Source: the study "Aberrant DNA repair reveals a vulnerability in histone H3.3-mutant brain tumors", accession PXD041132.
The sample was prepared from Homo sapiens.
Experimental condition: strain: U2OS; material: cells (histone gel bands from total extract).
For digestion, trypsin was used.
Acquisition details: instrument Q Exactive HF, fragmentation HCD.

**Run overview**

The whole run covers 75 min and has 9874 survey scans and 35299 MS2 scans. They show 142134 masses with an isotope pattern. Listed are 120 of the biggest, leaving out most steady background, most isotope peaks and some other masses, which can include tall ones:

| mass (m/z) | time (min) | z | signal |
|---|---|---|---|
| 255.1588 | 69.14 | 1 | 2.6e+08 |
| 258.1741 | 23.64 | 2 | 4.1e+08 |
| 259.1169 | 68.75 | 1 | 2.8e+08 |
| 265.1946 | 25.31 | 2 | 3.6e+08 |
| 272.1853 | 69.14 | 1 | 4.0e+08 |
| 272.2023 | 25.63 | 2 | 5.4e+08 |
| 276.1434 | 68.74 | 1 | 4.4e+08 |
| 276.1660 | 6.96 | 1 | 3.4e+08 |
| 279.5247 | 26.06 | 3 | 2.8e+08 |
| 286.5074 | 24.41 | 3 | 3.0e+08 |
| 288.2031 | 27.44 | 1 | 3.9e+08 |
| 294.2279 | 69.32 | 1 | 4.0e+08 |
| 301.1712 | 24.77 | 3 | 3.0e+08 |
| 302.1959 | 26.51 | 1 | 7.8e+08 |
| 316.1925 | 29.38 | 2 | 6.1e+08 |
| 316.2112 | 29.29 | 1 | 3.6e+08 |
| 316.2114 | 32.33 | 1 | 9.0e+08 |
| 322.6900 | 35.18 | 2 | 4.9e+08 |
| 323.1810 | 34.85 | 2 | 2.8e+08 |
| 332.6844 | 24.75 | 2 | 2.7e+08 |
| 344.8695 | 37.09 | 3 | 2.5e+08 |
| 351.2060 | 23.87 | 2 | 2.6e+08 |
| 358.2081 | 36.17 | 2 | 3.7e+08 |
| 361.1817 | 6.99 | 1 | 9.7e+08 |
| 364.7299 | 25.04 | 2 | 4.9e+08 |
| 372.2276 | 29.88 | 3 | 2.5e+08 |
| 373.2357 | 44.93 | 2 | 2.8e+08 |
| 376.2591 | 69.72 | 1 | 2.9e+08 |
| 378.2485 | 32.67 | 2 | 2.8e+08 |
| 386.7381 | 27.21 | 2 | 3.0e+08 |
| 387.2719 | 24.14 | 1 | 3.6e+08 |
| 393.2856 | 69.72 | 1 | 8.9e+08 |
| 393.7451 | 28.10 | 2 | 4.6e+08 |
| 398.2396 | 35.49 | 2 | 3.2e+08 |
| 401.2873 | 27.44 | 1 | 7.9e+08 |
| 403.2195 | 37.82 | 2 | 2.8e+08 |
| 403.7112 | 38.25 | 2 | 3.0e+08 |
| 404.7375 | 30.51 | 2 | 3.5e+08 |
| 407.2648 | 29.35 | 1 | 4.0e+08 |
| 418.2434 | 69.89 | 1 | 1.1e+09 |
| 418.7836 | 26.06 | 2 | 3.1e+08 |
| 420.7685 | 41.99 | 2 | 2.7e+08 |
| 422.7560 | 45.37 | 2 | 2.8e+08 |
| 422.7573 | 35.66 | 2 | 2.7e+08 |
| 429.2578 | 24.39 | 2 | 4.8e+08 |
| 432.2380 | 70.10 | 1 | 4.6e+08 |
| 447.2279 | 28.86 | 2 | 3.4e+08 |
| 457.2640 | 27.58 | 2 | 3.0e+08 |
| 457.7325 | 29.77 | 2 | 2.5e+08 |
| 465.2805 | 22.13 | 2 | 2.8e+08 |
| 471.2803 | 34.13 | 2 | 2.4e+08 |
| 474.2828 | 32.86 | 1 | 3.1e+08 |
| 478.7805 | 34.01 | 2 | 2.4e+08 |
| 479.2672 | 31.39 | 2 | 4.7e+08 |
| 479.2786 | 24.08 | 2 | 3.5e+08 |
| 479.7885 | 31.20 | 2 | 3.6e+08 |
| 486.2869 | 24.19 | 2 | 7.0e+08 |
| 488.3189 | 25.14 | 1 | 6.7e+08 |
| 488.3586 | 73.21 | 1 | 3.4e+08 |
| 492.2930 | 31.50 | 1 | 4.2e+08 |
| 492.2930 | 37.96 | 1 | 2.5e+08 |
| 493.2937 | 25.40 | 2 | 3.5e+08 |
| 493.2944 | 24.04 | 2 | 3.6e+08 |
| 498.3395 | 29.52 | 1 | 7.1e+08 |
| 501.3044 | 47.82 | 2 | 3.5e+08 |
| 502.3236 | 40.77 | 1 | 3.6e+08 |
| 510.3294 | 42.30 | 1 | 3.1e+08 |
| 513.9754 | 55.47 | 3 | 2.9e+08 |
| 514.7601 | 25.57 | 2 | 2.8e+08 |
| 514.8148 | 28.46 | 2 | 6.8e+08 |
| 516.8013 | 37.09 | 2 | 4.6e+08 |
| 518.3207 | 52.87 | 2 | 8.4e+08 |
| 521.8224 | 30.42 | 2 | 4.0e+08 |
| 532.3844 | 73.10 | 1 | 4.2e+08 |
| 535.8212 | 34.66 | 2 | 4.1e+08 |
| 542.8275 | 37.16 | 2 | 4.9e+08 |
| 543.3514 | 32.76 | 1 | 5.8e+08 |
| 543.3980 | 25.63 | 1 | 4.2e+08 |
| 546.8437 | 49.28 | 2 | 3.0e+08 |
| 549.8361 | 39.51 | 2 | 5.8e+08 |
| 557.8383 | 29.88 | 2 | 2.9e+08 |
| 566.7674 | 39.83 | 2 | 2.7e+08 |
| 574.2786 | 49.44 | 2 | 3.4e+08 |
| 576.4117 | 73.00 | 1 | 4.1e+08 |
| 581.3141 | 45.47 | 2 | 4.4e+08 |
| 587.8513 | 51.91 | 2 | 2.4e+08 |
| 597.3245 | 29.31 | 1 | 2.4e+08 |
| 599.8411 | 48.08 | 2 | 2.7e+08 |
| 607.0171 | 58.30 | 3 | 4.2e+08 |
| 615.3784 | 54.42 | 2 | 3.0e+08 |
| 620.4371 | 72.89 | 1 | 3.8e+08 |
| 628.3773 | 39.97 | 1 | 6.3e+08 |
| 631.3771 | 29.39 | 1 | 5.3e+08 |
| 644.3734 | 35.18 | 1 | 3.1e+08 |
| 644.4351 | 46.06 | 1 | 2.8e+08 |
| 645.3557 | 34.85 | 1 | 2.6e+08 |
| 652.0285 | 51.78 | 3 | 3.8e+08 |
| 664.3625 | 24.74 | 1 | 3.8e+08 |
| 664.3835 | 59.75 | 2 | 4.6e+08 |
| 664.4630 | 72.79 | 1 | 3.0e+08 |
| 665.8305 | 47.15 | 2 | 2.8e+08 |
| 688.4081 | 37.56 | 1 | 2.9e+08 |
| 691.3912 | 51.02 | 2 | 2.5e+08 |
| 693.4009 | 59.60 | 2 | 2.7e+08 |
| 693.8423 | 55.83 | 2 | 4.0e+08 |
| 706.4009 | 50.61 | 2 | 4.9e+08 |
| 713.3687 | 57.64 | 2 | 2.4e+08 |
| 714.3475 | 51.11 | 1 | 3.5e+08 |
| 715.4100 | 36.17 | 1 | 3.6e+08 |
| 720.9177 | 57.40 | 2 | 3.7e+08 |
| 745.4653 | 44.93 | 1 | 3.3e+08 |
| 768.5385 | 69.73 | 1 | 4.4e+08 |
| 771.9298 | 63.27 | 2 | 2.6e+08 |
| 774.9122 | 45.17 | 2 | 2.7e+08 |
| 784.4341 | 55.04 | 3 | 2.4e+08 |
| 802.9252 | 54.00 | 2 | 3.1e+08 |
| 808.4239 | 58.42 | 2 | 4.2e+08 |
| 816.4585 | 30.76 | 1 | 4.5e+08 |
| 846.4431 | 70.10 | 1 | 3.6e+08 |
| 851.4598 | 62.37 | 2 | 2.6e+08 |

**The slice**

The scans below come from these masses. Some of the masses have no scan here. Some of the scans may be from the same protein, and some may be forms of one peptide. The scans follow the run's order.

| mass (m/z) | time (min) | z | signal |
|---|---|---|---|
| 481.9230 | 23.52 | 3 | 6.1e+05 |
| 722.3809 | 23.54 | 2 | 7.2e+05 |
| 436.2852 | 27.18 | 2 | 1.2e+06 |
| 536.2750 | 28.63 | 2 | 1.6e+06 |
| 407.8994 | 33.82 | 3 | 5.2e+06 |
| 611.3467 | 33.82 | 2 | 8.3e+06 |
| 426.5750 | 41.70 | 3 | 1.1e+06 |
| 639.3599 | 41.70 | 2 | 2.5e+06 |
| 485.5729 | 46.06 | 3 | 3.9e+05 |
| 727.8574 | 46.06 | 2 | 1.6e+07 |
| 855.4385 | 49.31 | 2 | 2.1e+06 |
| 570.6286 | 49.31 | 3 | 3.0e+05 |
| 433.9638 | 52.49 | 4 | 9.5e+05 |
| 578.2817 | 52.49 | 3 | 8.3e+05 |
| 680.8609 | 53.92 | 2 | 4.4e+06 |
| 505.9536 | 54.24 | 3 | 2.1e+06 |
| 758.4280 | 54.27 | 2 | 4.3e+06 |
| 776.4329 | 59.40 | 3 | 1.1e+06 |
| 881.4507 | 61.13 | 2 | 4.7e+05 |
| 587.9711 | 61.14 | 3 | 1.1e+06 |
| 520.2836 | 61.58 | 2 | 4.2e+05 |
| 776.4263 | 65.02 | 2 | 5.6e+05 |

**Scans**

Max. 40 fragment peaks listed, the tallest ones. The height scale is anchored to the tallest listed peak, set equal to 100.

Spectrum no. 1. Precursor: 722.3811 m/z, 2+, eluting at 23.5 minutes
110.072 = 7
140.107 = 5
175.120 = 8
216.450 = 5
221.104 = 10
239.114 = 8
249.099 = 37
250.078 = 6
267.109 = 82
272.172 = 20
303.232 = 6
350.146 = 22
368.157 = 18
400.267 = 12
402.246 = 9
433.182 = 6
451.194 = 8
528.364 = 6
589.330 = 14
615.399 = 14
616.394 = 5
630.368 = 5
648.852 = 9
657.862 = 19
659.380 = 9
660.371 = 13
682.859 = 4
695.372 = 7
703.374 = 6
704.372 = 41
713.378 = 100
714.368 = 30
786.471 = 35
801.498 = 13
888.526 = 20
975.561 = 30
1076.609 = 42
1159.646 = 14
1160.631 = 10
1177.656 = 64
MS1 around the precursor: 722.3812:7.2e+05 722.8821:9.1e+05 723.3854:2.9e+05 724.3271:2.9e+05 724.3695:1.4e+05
Candidate: EHTTSSSVSKKPR
Certainty: near certain
Fragment ions:
110.072 = 7 immonium H
140.107 = 5 unknown
175.120 = 8 y1
216.450 = 5 unknown
221.104 = 10 unknown
239.114 = 8 a2
249.099 = 37 b2-H2O
250.078 = 6 unknown
267.109 = 82 b2
272.172 = 20 y2
303.232 = 6 unknown
350.146 = 22 b3-H2O
368.157 = 18 b3
400.267 = 12 y3
402.246 = 9 unknown
433.182 = 6 unknown
451.194 = 8 b4-H2O
528.364 = 6 y4
589.330 = 14 y11++
615.399 = 14 y5
616.394 = 5 unknown
630.368 = 5 unknown
648.852 = 9 y12-H2O++
657.862 = 19 y12++
659.380 = 9 unknown
660.371 = 13 unknown
682.859 = 4 unknown
695.372 = 7 unknown
703.374 = 6 unknown
704.372 = 41 unknown
713.378 = 100 precursor-H2O++
714.368 = 30 unknown
786.471 = 35 unknown
801.498 = 13 y7
888.526 = 20 y8
975.561 = 30 y9
1076.609 = 42 y10
1159.646 = 14 y11-H2O
1160.631 = 10 y11-NH3
1177.656 = 64 y11

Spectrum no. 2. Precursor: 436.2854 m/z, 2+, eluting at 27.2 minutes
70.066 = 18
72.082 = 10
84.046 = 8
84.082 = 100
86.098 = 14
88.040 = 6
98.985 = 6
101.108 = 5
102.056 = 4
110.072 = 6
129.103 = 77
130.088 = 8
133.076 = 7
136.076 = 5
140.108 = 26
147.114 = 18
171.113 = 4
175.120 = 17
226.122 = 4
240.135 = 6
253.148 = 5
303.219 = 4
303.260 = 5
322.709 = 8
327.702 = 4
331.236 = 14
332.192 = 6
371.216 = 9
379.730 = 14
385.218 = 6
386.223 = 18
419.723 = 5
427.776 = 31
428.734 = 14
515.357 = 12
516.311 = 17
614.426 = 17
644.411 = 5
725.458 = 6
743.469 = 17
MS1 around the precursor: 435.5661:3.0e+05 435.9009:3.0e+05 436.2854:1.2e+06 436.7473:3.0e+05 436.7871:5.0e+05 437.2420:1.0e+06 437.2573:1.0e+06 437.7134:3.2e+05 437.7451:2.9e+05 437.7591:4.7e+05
Candidate: KEAVLLAK
Certainty: likely
Fragment ions:
70.066 = 18 unknown
72.082 = 10 immonium V
84.046 = 8 immonium E-H2O
84.082 = 100 immonium K-NH3
86.098 = 14 immonium L/I
88.040 = 6 unknown
98.985 = 6 unknown
101.108 = 5 a1
102.056 = 4 immonium E
110.072 = 6 unknown
129.103 = 77 y1-H2O
130.088 = 8 y1-NH3
133.076 = 7 unknown
136.076 = 5 unknown
140.108 = 26 unknown
147.114 = 18 y1
171.113 = 4 unknown
175.120 = 17 unknown
226.122 = 4 unknown
240.135 = 6 b2-H2O
253.148 = 5 unknown
303.219 = 4 unknown
303.260 = 5 unknown
322.709 = 8 unknown
327.702 = 4 unknown
331.236 = 14 y3
332.192 = 6 unknown
371.216 = 9 unknown
379.730 = 14 unknown
385.218 = 6 unknown
386.223 = 18 unknown
419.723 = 5 unknown
427.776 = 31 precursor-NH3++
428.734 = 14 unknown
515.357 = 12 unknown
516.311 = 17 unknown
614.426 = 17 y6
644.411 = 5 unknown
725.458 = 6 b7
743.469 = 17 y7

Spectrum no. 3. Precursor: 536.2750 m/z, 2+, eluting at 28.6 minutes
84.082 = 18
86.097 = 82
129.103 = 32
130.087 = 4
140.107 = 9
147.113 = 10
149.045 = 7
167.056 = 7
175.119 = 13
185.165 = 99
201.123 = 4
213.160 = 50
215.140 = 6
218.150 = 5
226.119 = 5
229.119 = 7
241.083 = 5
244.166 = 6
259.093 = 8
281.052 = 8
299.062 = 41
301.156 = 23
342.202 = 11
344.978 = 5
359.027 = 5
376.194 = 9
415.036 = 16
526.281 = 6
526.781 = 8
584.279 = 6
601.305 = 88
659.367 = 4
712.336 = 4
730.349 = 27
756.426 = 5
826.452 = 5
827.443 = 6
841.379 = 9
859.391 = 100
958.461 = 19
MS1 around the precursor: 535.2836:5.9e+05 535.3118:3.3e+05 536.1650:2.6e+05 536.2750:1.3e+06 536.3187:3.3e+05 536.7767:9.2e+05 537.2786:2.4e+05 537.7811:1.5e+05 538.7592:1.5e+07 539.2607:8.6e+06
Candidate: IVEEPQSNR
Certainty: near certain
Fragment ions:
84.082 = 18 unknown
86.097 = 82 immonium L/I
129.103 = 32 unknown
130.087 = 4 unknown
140.107 = 9 unknown
147.113 = 10 unknown
149.045 = 7 unknown
167.056 = 7 unknown
175.119 = 13 y1
185.165 = 99 a2
201.123 = 4 internal-VE-CO
213.160 = 50 b2
215.140 = 6 unknown
218.150 = 5 unknown
226.119 = 5 internal-PQ
229.119 = 7 internal-VE
241.083 = 5 internal-EE-H2O
244.166 = 6 unknown
259.093 = 8 internal-EE
281.052 = 8 unknown
299.062 = 41 unknown
301.156 = 23 y5++
342.202 = 11 b3
344.978 = 5 unknown
359.027 = 5 unknown
376.194 = 9 y3
415.036 = 16 unknown
526.281 = 6 unknown
526.781 = 8 unknown
584.279 = 6 y5-NH3
601.305 = 88 y5
659.367 = 4 unknown
712.336 = 4 y6-H2O
730.349 = 27 y6
756.426 = 5 unknown
826.452 = 5 unknown
827.443 = 6 unknown
841.379 = 9 y7-H2O
859.391 = 100 y7
958.461 = 19 y8

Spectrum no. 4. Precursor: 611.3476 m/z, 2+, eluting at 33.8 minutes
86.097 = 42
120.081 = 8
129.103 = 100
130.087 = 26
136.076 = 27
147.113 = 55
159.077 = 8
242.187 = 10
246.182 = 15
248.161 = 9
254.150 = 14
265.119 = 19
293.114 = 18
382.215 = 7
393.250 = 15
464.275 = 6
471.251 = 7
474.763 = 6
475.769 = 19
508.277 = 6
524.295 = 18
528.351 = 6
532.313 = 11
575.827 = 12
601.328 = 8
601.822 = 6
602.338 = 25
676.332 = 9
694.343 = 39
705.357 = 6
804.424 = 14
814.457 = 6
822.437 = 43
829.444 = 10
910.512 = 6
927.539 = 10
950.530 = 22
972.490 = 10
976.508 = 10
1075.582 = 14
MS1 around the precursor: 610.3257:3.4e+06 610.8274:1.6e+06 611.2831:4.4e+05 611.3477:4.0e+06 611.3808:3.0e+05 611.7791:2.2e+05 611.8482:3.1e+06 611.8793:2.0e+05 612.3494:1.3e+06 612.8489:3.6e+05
Candidate: ASIKKGEDFVK
Certainty: near certain
Fragment ions:
86.097 = 42 immonium L/I
120.081 = 8 immonium F
129.103 = 100 y1-H2O
130.087 = 26 y1-NH3
136.076 = 27 unknown
147.113 = 55 y1
159.077 = 8 b2
242.187 = 10 internal-IK
246.182 = 15 y2
248.161 = 9 unknown
254.150 = 14 b3-H2O
265.119 = 19 unknown
293.114 = 18 unknown
382.215 = 7 unknown
393.250 = 15 y3
464.275 = 6 unknown
471.251 = 7 unknown
474.763 = 6 unknown
475.769 = 19 y8++
508.277 = 6 y4
524.295 = 18 unknown
528.351 = 6 b5
532.313 = 11 y9++
575.827 = 12 y10++
601.328 = 8 unknown
601.822 = 6 unknown
602.338 = 25 precursor-H2O++
676.332 = 9 y6-H2O
694.343 = 39 y6
705.357 = 6 unknown
804.424 = 14 y7-H2O
814.457 = 6 unknown
822.437 = 43 y7
829.444 = 10 b8
910.512 = 6 unknown
927.539 = 10 unknown
950.530 = 22 y8
972.490 = 10 unknown
976.508 = 10 b9
1075.582 = 14 b10

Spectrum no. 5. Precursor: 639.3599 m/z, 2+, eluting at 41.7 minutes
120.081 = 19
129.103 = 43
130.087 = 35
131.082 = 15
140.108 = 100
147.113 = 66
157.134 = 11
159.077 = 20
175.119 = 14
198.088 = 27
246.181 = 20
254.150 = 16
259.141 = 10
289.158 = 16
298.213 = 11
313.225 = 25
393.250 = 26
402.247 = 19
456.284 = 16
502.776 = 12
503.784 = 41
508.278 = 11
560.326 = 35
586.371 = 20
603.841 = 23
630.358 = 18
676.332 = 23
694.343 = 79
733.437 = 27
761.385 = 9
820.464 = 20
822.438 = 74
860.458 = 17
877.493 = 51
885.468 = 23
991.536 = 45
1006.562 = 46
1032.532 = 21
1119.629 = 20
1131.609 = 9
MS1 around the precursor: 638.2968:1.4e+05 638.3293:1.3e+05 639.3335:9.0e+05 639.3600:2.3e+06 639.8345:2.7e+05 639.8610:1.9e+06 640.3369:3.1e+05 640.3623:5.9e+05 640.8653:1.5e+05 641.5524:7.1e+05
Against scan 4, the neutral mass is about 56.02 Da heavier. The peaks in common include scan 4's b2, y1, y2, y3, y4, y6 and y7. Shifted by that mass, divided by the ion's charge: scan 4's b8 to 885.468, b9 to 1032.532, b10 to 1131.609, y8 to 1006.562, y8++ to 503.784.
Candidate: ASIK(prop)KGEDFVK
Certainty: very likely
Fragment ions:
120.081 = 19 immonium F
129.103 = 43 y1-H2O
130.087 = 35 y1-NH3
131.082 = 15 a2
140.108 = 100 unknown
147.113 = 66 y1
157.134 = 11 unknown
159.077 = 20 b2
175.119 = 14 unknown
198.088 = 27 unknown
246.181 = 20 y2
254.150 = 16 b3-H2O
259.141 = 10 unknown
289.158 = 16 unknown
298.213 = 11 internal-IK(prop)
313.225 = 25 internal-K(prop)K
393.250 = 26 y3
402.247 = 19 unknown
456.284 = 16 b4
502.776 = 12 unknown
503.784 = 41 y8++
508.278 = 11 y4
560.326 = 35 y9++
586.371 = 20 unknown
603.841 = 23 y10++
630.358 = 18 precursor-H2O++
676.332 = 23 y6-H2O
694.343 = 79 y6
733.437 = 27 unknown
761.385 = 9 unknown
820.464 = 20 unknown
822.438 = 74 y7
860.458 = 17 unknown
877.493 = 51 unknown
885.468 = 23 b8
991.536 = 45 unknown
1006.562 = 46 y8
1032.532 = 21 b9
1119.629 = 20 unknown
1131.609 = 9 b10

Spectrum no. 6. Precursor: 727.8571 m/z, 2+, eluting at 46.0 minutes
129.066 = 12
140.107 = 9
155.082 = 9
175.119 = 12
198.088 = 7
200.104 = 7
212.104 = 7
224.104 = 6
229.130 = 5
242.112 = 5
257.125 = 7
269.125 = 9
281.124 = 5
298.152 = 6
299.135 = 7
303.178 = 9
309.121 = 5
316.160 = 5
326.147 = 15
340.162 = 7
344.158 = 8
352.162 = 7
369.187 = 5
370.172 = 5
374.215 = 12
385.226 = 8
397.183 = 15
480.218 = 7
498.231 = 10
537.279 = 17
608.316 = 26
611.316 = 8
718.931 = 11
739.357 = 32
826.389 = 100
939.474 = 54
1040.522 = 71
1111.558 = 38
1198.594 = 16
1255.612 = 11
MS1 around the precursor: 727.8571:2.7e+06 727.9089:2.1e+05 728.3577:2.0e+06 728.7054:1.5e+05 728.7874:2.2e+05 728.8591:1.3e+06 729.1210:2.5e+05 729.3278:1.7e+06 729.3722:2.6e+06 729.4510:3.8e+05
Candidate: AGAGSATLSMAYAGAR
Certainty: near certain
Fragment ions:
129.066 = 12 b2
140.107 = 9 unknown
155.082 = 9 unknown
175.119 = 12 y1
198.088 = 7 unknown
200.104 = 7 b3
212.104 = 7 unknown
224.104 = 6 unknown
229.130 = 5 y2-NH3
242.112 = 5 unknown
257.125 = 7 b4
269.125 = 9 unknown
281.124 = 5 unknown
298.152 = 6 unknown
299.135 = 7 unknown
303.178 = 9 y3
309.121 = 5 unknown
316.160 = 5 a5
326.147 = 15 b5-H2O
340.162 = 7 unknown
344.158 = 8 b5
352.162 = 7 unknown
369.187 = 5 unknown
370.172 = 5 unknown
374.215 = 12 y4
385.226 = 8 unknown
397.183 = 15 b6-H2O
480.218 = 7 unknown
498.231 = 10 b7-H2O
537.279 = 17 y5
608.316 = 26 y6
611.316 = 8 b8-H2O
718.931 = 11 unknown
739.357 = 32 y7
826.389 = 100 y8
939.474 = 54 y9
1040.522 = 71 y10
1111.558 = 38 y11
1198.594 = 16 y12
1255.612 = 11 y13

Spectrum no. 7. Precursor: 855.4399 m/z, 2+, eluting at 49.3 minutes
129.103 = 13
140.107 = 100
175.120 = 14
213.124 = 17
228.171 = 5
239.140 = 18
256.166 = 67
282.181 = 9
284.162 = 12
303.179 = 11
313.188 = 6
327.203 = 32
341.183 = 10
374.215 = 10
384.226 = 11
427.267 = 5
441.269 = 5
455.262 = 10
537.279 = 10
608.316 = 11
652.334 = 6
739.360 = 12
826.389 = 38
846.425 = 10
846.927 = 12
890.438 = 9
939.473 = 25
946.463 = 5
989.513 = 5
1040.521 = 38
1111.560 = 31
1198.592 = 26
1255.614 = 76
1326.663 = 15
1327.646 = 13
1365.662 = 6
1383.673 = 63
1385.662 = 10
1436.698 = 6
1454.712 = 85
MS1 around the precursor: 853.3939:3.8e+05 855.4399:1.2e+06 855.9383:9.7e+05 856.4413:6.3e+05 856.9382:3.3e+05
Against scan 6, the neutral mass is about 255.17 Da heavier. Recurring here: scan 6's y6, y7, y8, y9, y10, y11, y12 and y13. Moved by the same mass: scan 6's b2 to 384.226 (b4 here), b3 to 455.262 (b5 here).
Candidate: AK(prop)AGAGSATLSMAYAGAR
Certainty: very likely
Fragment ions:
129.103 = 13 unknown
140.107 = 100 unknown
175.120 = 14 y1
213.124 = 17 unknown
228.171 = 5 a2
239.140 = 18 b2-NH3
256.166 = 67 b2
282.181 = 9 unknown
284.162 = 12 unknown
303.179 = 11 y3
313.188 = 6 internal-K(prop)AG
327.203 = 32 b3
341.183 = 10 unknown
374.215 = 10 y4
384.226 = 11 b4
427.267 = 5 a5
441.269 = 5 unknown
455.262 = 10 b5
537.279 = 10 y5
608.316 = 11 y6
652.334 = 6 unknown
739.360 = 12 y7
826.389 = 38 y8
846.425 = 10 precursor-H2O++
846.927 = 12 precursor-NH3++
890.438 = 9 unknown
939.473 = 25 y9
946.463 = 5 unknown
989.513 = 5 unknown
1040.521 = 38 y10
1111.560 = 31 y11
1198.592 = 26 y12
1255.614 = 76 y13
1326.663 = 15 y14
1327.646 = 13 unknown
1365.662 = 6 y15-H2O
1383.673 = 63 y15
1385.662 = 10 unknown
1436.698 = 6 y16-H2O
1454.712 = 85 y16

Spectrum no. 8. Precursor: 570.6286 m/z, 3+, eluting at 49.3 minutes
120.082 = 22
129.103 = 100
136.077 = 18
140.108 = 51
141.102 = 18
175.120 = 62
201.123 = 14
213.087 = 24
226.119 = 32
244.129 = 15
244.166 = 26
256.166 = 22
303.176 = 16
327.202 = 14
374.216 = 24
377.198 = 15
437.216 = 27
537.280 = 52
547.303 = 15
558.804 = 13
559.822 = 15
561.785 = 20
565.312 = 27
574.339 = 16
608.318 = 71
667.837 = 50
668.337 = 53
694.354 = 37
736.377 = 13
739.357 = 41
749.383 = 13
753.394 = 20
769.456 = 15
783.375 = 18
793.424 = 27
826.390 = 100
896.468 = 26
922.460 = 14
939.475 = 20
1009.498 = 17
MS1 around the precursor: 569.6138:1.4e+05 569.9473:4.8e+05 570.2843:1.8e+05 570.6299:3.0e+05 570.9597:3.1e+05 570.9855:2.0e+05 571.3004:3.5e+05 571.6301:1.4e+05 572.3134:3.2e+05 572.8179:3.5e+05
The same neutral mass as scan 7, in a different charge state and at about the same time. Shared peaks include scan 7's y1, y3, y4, y5, y6, y7, y8 and y9.
Candidate: AK(prop)AGAGSATLSMAYAGAR
Certainty: very likely
Fragment ions:
120.082 = 22 unknown
129.103 = 100 unknown
136.077 = 18 immonium Y
140.108 = 51 unknown
141.102 = 18 unknown
175.120 = 62 y1
201.123 = 14 internal-LS
213.087 = 24 unknown
226.119 = 32 unknown
244.129 = 15 unknown
244.166 = 26 unknown
256.166 = 22 b2
303.176 = 16 y3
327.202 = 14 b3
374.216 = 24 y4
377.198 = 15 b9-H2O++
437.216 = 27 unknown
537.280 = 52 y5
547.303 = 15 unknown
558.804 = 13 unknown
559.822 = 15 unknown
561.785 = 20 unknown
565.312 = 27 unknown
574.339 = 16 unknown
608.318 = 71 y6
667.837 = 50 unknown
668.337 = 53 unknown
694.354 = 37 unknown
736.377 = 13 unknown
739.357 = 41 y7
749.383 = 13 unknown
753.394 = 20 b9-H2O
769.456 = 15 unknown
783.375 = 18 unknown
793.424 = 27 unknown
826.390 = 100 y8
896.468 = 26 unknown
922.460 = 14 unknown
939.475 = 20 y9
1009.498 = 17 unknown

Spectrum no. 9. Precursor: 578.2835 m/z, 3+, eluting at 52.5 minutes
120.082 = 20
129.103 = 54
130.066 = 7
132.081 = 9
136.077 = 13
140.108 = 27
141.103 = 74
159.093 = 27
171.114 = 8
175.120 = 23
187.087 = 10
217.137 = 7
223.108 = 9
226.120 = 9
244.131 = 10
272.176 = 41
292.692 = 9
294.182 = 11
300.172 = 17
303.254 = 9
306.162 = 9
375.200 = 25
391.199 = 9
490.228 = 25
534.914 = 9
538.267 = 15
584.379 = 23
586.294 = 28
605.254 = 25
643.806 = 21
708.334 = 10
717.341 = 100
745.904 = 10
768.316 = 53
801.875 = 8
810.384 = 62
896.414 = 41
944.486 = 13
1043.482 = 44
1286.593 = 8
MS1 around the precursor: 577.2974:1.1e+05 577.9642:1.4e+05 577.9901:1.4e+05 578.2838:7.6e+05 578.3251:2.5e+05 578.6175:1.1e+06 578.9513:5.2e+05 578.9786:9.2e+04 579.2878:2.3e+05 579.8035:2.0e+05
Candidate: IWFDKFKYDDAER
Certainty: near certain
Fragment ions:
120.082 = 20 immonium F
129.103 = 54 unknown
130.066 = 7 unknown
132.081 = 9 unknown
136.077 = 13 immonium Y
140.108 = 27 unknown
141.103 = 74 unknown
159.093 = 27 immonium W
171.114 = 8 unknown
175.120 = 23 y1
187.087 = 10 unknown
217.137 = 7 unknown
223.108 = 9 unknown
226.120 = 9 unknown
244.131 = 10 internal-DK
272.176 = 41 a2
292.692 = 9 unknown
294.182 = 11 unknown
300.172 = 17 b2
303.254 = 9 unknown
306.162 = 9 unknown
375.200 = 25 y3
391.199 = 9 internal-FDK
490.228 = 25 y4
534.914 = 9 unknown
538.267 = 15 internal-FDKF
584.379 = 23 unknown
586.294 = 28 y9++
605.254 = 25 y5
643.806 = 21 y10++
708.334 = 10 y11-H2O++
717.341 = 100 y11++
745.904 = 10 unknown
768.316 = 53 y6
801.875 = 8 y12-NH3++
810.384 = 62 y12++
896.414 = 41 y7
944.486 = 13 unknown
1043.482 = 44 y8
1286.593 = 8 unknown

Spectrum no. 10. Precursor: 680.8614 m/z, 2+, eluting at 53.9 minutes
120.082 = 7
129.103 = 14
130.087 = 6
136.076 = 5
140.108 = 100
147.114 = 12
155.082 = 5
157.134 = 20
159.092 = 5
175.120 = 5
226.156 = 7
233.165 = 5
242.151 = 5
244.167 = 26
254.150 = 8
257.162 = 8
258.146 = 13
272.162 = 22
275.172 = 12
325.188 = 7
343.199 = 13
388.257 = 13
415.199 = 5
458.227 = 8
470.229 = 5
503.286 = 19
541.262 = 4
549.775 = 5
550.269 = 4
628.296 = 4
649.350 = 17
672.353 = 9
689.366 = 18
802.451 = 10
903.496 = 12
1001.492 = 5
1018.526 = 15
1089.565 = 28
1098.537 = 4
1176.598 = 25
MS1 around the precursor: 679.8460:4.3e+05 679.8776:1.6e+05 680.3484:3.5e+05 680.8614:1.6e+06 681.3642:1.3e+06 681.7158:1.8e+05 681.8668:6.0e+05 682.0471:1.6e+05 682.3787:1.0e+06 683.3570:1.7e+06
Candidate: K(prop)SADTLWDIQK
Certainty: very likely
Fragment ions:
120.082 = 7 unknown
129.103 = 14 y1-H2O
130.087 = 6 y1-NH3
136.076 = 5 unknown
140.108 = 100 unknown
147.114 = 12 y1
155.082 = 5 unknown
157.134 = 20 a1
159.092 = 5 immonium W
175.120 = 5 unknown
226.156 = 7 unknown
233.165 = 5 unknown
242.151 = 5 internal-IQ
244.167 = 26 a2
254.150 = 8 b2-H2O
257.162 = 8 y2-H2O
258.146 = 13 y2-NH3
272.162 = 22 b2
275.172 = 12 y2
325.188 = 7 b3-H2O
343.199 = 13 b3
388.257 = 13 y3
415.199 = 5 internal-LWD
458.227 = 8 b4
470.229 = 5 unknown
503.286 = 19 y4
541.262 = 4 b5-H2O
549.775 = 5 unknown
550.269 = 4 unknown
628.296 = 4 unknown
649.350 = 17 unknown
672.353 = 9 unknown
689.366 = 18 y5
802.451 = 10 y6
903.496 = 12 y7
1001.492 = 5 y8-NH3
1018.526 = 15 y8
1089.565 = 28 y9
1098.537 = 4 unknown
1176.598 = 25 y10

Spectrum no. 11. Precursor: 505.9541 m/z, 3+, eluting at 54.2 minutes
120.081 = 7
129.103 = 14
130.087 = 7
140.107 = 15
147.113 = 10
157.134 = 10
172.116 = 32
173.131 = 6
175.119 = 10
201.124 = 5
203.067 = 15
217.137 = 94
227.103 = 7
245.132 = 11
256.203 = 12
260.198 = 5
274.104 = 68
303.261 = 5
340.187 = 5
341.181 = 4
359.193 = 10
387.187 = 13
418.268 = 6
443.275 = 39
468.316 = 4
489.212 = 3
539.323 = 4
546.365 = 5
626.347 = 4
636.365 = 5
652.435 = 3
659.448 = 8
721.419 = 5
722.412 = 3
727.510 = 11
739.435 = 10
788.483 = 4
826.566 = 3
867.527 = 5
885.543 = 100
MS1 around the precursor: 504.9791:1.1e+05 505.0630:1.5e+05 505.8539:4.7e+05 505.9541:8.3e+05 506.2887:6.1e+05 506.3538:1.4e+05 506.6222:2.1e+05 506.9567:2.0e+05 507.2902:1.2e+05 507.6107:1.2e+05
Candidate: MISDAIPELKASIK
Certainty: near certain
Fragment ions:
120.081 = 7 unknown
129.103 = 14 y1-H2O
130.087 = 7 y1-NH3
140.107 = 15 unknown
147.113 = 10 y1
157.134 = 10 unknown
172.116 = 32 unknown
173.131 = 6 unknown
175.119 = 10 unknown
201.124 = 5 y4-NH3++
203.067 = 15 internal-SD
217.137 = 94 a2
227.103 = 7 internal-PE
245.132 = 11 b2
256.203 = 12 unknown
260.198 = 5 y2
274.104 = 68 internal-SDA
303.261 = 5 unknown
340.187 = 5 internal-IPE
341.181 = 4 unknown
359.193 = 10 unknown
387.187 = 13 internal-ISDA
418.268 = 6 y4
443.275 = 39 y8++
468.316 = 4 unknown
489.212 = 3 unknown
539.323 = 4 internal-PELKA
546.365 = 5 y5
626.347 = 4 unknown
636.365 = 5 y12++
652.435 = 3 unknown
659.448 = 8 y6
721.419 = 5 unknown
722.412 = 3 unknown
727.510 = 11 unknown
739.435 = 10 unknown
788.483 = 4 y7
826.566 = 3 unknown
867.527 = 5 y8-H2O
885.543 = 100 y8

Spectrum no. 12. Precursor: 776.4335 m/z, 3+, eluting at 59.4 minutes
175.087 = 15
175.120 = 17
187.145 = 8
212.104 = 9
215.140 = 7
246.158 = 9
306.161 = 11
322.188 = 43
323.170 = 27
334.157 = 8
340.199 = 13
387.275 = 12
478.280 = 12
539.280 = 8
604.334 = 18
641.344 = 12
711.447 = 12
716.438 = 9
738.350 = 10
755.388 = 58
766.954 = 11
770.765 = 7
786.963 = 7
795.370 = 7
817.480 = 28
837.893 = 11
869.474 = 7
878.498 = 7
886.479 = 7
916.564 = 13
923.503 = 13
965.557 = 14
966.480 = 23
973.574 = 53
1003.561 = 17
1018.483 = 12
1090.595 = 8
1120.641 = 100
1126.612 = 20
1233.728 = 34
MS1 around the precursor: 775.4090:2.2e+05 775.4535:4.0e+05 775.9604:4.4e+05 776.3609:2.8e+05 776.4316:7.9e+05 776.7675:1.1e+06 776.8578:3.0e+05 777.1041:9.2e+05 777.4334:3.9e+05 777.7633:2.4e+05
Candidate: K(prop)HGVYNPNKIFGVTTLDIVR
Certainty: likely
Close rivals: (prop)-KHGVYNPNKIFGVTTLDIVR [long shot]
The peaks do not settle the modification site.
Fragment ions for the first candidate:
175.087 = 15 unknown
175.120 = 17 y1
187.145 = 8 internal-TL-CO
212.104 = 9 internal-NP
215.140 = 7 internal-TL
246.158 = 9 unknown
306.161 = 11 unknown
322.188 = 43 b2
323.170 = 27 unknown
334.157 = 8 unknown
340.199 = 13 internal-PNK
387.275 = 12 y3
478.280 = 12 b4
539.280 = 8 b9-NH3++
604.334 = 18 b10++
641.344 = 12 b5
711.447 = 12 unknown
716.438 = 9 y6
738.350 = 10 unknown
755.388 = 58 b6
766.954 = 11 unknown
770.765 = 7 precursor-NH3+++
786.963 = 7 y14++
795.370 = 7 unknown
817.480 = 28 y7
837.893 = 11 unknown
869.474 = 7 unknown
878.498 = 7 unknown
886.479 = 7 unknown
916.564 = 13 unknown
923.503 = 13 unknown
965.557 = 14 unknown
966.480 = 23 b8
973.574 = 53 y9
1003.561 = 17 y18++
1018.483 = 12 unknown
1090.595 = 8 unknown
1120.641 = 100 y10
1126.612 = 20 unknown
1233.728 = 34 y11

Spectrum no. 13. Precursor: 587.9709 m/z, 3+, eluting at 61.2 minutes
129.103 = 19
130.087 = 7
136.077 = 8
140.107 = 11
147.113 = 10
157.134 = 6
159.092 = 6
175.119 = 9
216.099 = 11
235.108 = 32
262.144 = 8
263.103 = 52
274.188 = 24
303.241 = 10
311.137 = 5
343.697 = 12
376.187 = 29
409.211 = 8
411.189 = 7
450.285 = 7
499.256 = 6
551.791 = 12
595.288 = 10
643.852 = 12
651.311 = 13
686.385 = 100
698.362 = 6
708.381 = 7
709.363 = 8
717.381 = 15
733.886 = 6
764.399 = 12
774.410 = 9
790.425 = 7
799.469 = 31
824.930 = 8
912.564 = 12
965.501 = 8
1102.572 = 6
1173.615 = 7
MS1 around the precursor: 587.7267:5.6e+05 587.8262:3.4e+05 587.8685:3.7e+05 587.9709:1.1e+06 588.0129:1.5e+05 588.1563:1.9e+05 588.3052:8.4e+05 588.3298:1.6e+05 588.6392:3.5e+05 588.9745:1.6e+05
Candidate: (ac)-ATNFLAHEKIWFDK
Certainty: near certain
Fragment ions:
129.103 = 19 y1-H2O
130.087 = 7 y1-NH3
136.077 = 8 unknown
140.107 = 11 unknown
147.113 = 10 y1
157.134 = 6 unknown
159.092 = 6 immonium W
175.119 = 9 unknown
216.099 = 11 unknown
235.108 = 32 unknown
262.144 = 8 y2
263.103 = 52 unknown
274.188 = 24 unknown
303.241 = 10 unknown
311.137 = 5 b3-H2O
343.697 = 12 unknown
376.187 = 29 unknown
409.211 = 8 y3
411.189 = 7 unknown
450.285 = 7 unknown
499.256 = 6 unknown
551.791 = 12 y8++
595.288 = 10 y4
643.852 = 12 y10++
651.311 = 13 unknown
686.385 = 100 unknown
698.362 = 6 unknown
708.381 = 7 y5
709.363 = 8 unknown
717.381 = 15 y11++
733.886 = 6 unknown
764.399 = 12 unknown
774.410 = 9 y12++
790.425 = 7 unknown
799.469 = 31 unknown
824.930 = 8 y13++
912.564 = 12 unknown
965.501 = 8 y7
1102.572 = 6 y8
1173.615 = 7 y9

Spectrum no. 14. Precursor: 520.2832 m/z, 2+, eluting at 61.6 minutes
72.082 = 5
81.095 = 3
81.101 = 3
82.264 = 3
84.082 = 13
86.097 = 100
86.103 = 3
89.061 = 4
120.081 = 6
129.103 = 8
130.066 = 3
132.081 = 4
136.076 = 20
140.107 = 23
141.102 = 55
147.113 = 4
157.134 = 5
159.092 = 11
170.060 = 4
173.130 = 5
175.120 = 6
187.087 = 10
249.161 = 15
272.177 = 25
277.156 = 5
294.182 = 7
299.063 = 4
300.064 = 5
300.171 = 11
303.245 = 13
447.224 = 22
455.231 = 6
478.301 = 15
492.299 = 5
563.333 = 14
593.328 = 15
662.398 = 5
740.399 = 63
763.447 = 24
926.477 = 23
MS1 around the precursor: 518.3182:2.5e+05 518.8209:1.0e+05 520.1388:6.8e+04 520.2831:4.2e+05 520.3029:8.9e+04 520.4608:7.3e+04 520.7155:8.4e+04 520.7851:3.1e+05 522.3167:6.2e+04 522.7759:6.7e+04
Candidate: IWFDK(prop)FK
Certainty: very likely
Fragment ions:
72.082 = 5 unknown
81.095 = 3 unknown
81.101 = 3 unknown
82.264 = 3 unknown
84.082 = 13 immonium K-NH3
86.097 = 100 immonium L/I
86.103 = 3 unknown
89.061 = 4 unknown
120.081 = 6 immonium F
129.103 = 8 y1-H2O
130.066 = 3 unknown
132.081 = 4 unknown
136.076 = 20 unknown
140.107 = 23 unknown
141.102 = 55 unknown
147.113 = 4 y1
157.134 = 5 unknown
159.092 = 11 immonium W
170.060 = 4 unknown
173.130 = 5 unknown
175.120 = 6 unknown
187.087 = 10 unknown
249.161 = 15 unknown
272.177 = 25 a2
277.156 = 5 y2-NH3
294.182 = 7 y2
299.063 = 4 unknown
300.064 = 5 unknown
300.171 = 11 b2
303.245 = 13 unknown
447.224 = 22 b6++
455.231 = 6 y6-NH3++
478.301 = 15 y3
492.299 = 5 unknown
563.333 = 14 unknown
593.328 = 15 y4
662.398 = 5 unknown
740.399 = 63 y5
763.447 = 24 unknown
926.477 = 23 y6

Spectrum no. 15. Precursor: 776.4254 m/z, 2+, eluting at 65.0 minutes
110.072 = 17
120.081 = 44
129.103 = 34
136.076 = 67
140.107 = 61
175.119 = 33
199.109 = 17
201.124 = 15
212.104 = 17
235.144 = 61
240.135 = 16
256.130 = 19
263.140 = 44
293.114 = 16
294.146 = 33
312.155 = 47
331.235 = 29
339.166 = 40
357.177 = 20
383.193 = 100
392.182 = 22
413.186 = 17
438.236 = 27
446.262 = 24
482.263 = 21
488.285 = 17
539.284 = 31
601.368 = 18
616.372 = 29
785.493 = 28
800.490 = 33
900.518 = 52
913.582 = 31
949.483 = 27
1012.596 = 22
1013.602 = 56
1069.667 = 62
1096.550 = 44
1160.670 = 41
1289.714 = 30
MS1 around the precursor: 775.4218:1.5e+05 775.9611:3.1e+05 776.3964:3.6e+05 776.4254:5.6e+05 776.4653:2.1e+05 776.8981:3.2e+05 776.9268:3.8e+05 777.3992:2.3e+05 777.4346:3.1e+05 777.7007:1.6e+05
Candidate: VYEFLDK(prop)LDVVR
Certainty: very likely
Fragment ions:
110.072 = 17 unknown
120.081 = 44 immonium F
129.103 = 34 unknown
136.076 = 67 immonium Y
140.107 = 61 unknown
175.119 = 33 y1
199.109 = 17 unknown
201.124 = 15 unknown
212.104 = 17 unknown
235.144 = 61 a2
240.135 = 16 unknown
256.130 = 19 unknown
263.140 = 44 b2
293.114 = 16 unknown
294.146 = 33 unknown
312.155 = 47 unknown
331.235 = 29 unknown
339.166 = 40 unknown
357.177 = 20 unknown
383.193 = 100 unknown
392.182 = 22 b3
413.186 = 17 unknown
438.236 = 27 unknown
446.262 = 24 unknown
482.263 = 21 unknown
488.285 = 17 y4
539.284 = 31 unknown
601.368 = 18 y5
616.372 = 29 unknown
785.493 = 28 y6
800.490 = 33 unknown
900.518 = 52 y7
913.582 = 31 unknown
949.483 = 27 unknown
1012.596 = 22 unknown
1013.602 = 56 y8
1069.667 = 62 unknown
1096.550 = 44 unknown
1160.670 = 41 y9
1289.714 = 30 y10

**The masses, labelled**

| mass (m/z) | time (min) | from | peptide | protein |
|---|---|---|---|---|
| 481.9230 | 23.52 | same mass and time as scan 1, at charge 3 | EHTTSSSVSKKPR | CWC15 |
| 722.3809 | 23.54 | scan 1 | EHTTSSSVSKKPR | CWC15 |
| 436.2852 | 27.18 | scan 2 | KEAVLLAK (uncertain) | - |
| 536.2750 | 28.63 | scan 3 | IVEEPQSNR | OXSR1 |
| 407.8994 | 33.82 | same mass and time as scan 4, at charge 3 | ASIKKGEDFVK | MDH2 |
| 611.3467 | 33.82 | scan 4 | ASIKKGEDFVK | MDH2 |
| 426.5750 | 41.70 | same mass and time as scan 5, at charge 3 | ASIK(prop)KGEDFVK | MDH2 |
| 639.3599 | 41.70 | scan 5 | ASIK(prop)KGEDFVK | MDH2 |
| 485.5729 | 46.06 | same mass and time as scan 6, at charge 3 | AGAGSATLSMAYAGAR | MDH2 |
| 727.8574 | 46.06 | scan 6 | AGAGSATLSMAYAGAR | MDH2 |
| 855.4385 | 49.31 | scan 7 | AK(prop)AGAGSATLSMAYAGAR | MDH2 |
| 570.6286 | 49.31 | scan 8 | AK(prop)AGAGSATLSMAYAGAR | MDH2 |
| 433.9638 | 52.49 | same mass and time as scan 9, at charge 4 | IWFDKFKYDDAER | EEF1D |
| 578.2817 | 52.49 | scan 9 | IWFDKFKYDDAER | EEF1D |
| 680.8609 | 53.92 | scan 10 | K(prop)SADTLWDIQK | LDHB |
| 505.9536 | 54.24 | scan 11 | MISDAIPELKASIK | MDH2 |
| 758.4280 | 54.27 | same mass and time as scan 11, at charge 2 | MISDAIPELKASIK | MDH2 |
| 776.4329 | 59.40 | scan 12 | K(prop)HGVYNPNKIFGVTTLDIVR (site uncertain) | MDH2 |
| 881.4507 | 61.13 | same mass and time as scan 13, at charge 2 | (ac)-ATNFLAHEKIWFDK | EEF1D |
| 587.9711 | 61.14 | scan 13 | (ac)-ATNFLAHEKIWFDK | EEF1D |
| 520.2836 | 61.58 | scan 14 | IWFDK(prop)FK | EEF1D |
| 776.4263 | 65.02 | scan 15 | VYEFLDK(prop)LDVVR | PSMD3 |

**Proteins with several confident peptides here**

- Scans 4, 5, 6, 7, 8, 11 and 12: 5 peptides of Malate dehydrogenase, mitochondrial (MDH2, P40926). These scans cover residues 157-176, 240-257 and 315-335 of its 338 residues.
- Scans 9, 13 and 14: 3 peptides of Elongation factor 1-delta (EEF1D, P29692). These scans cover residues 2-23 of its 281 residues.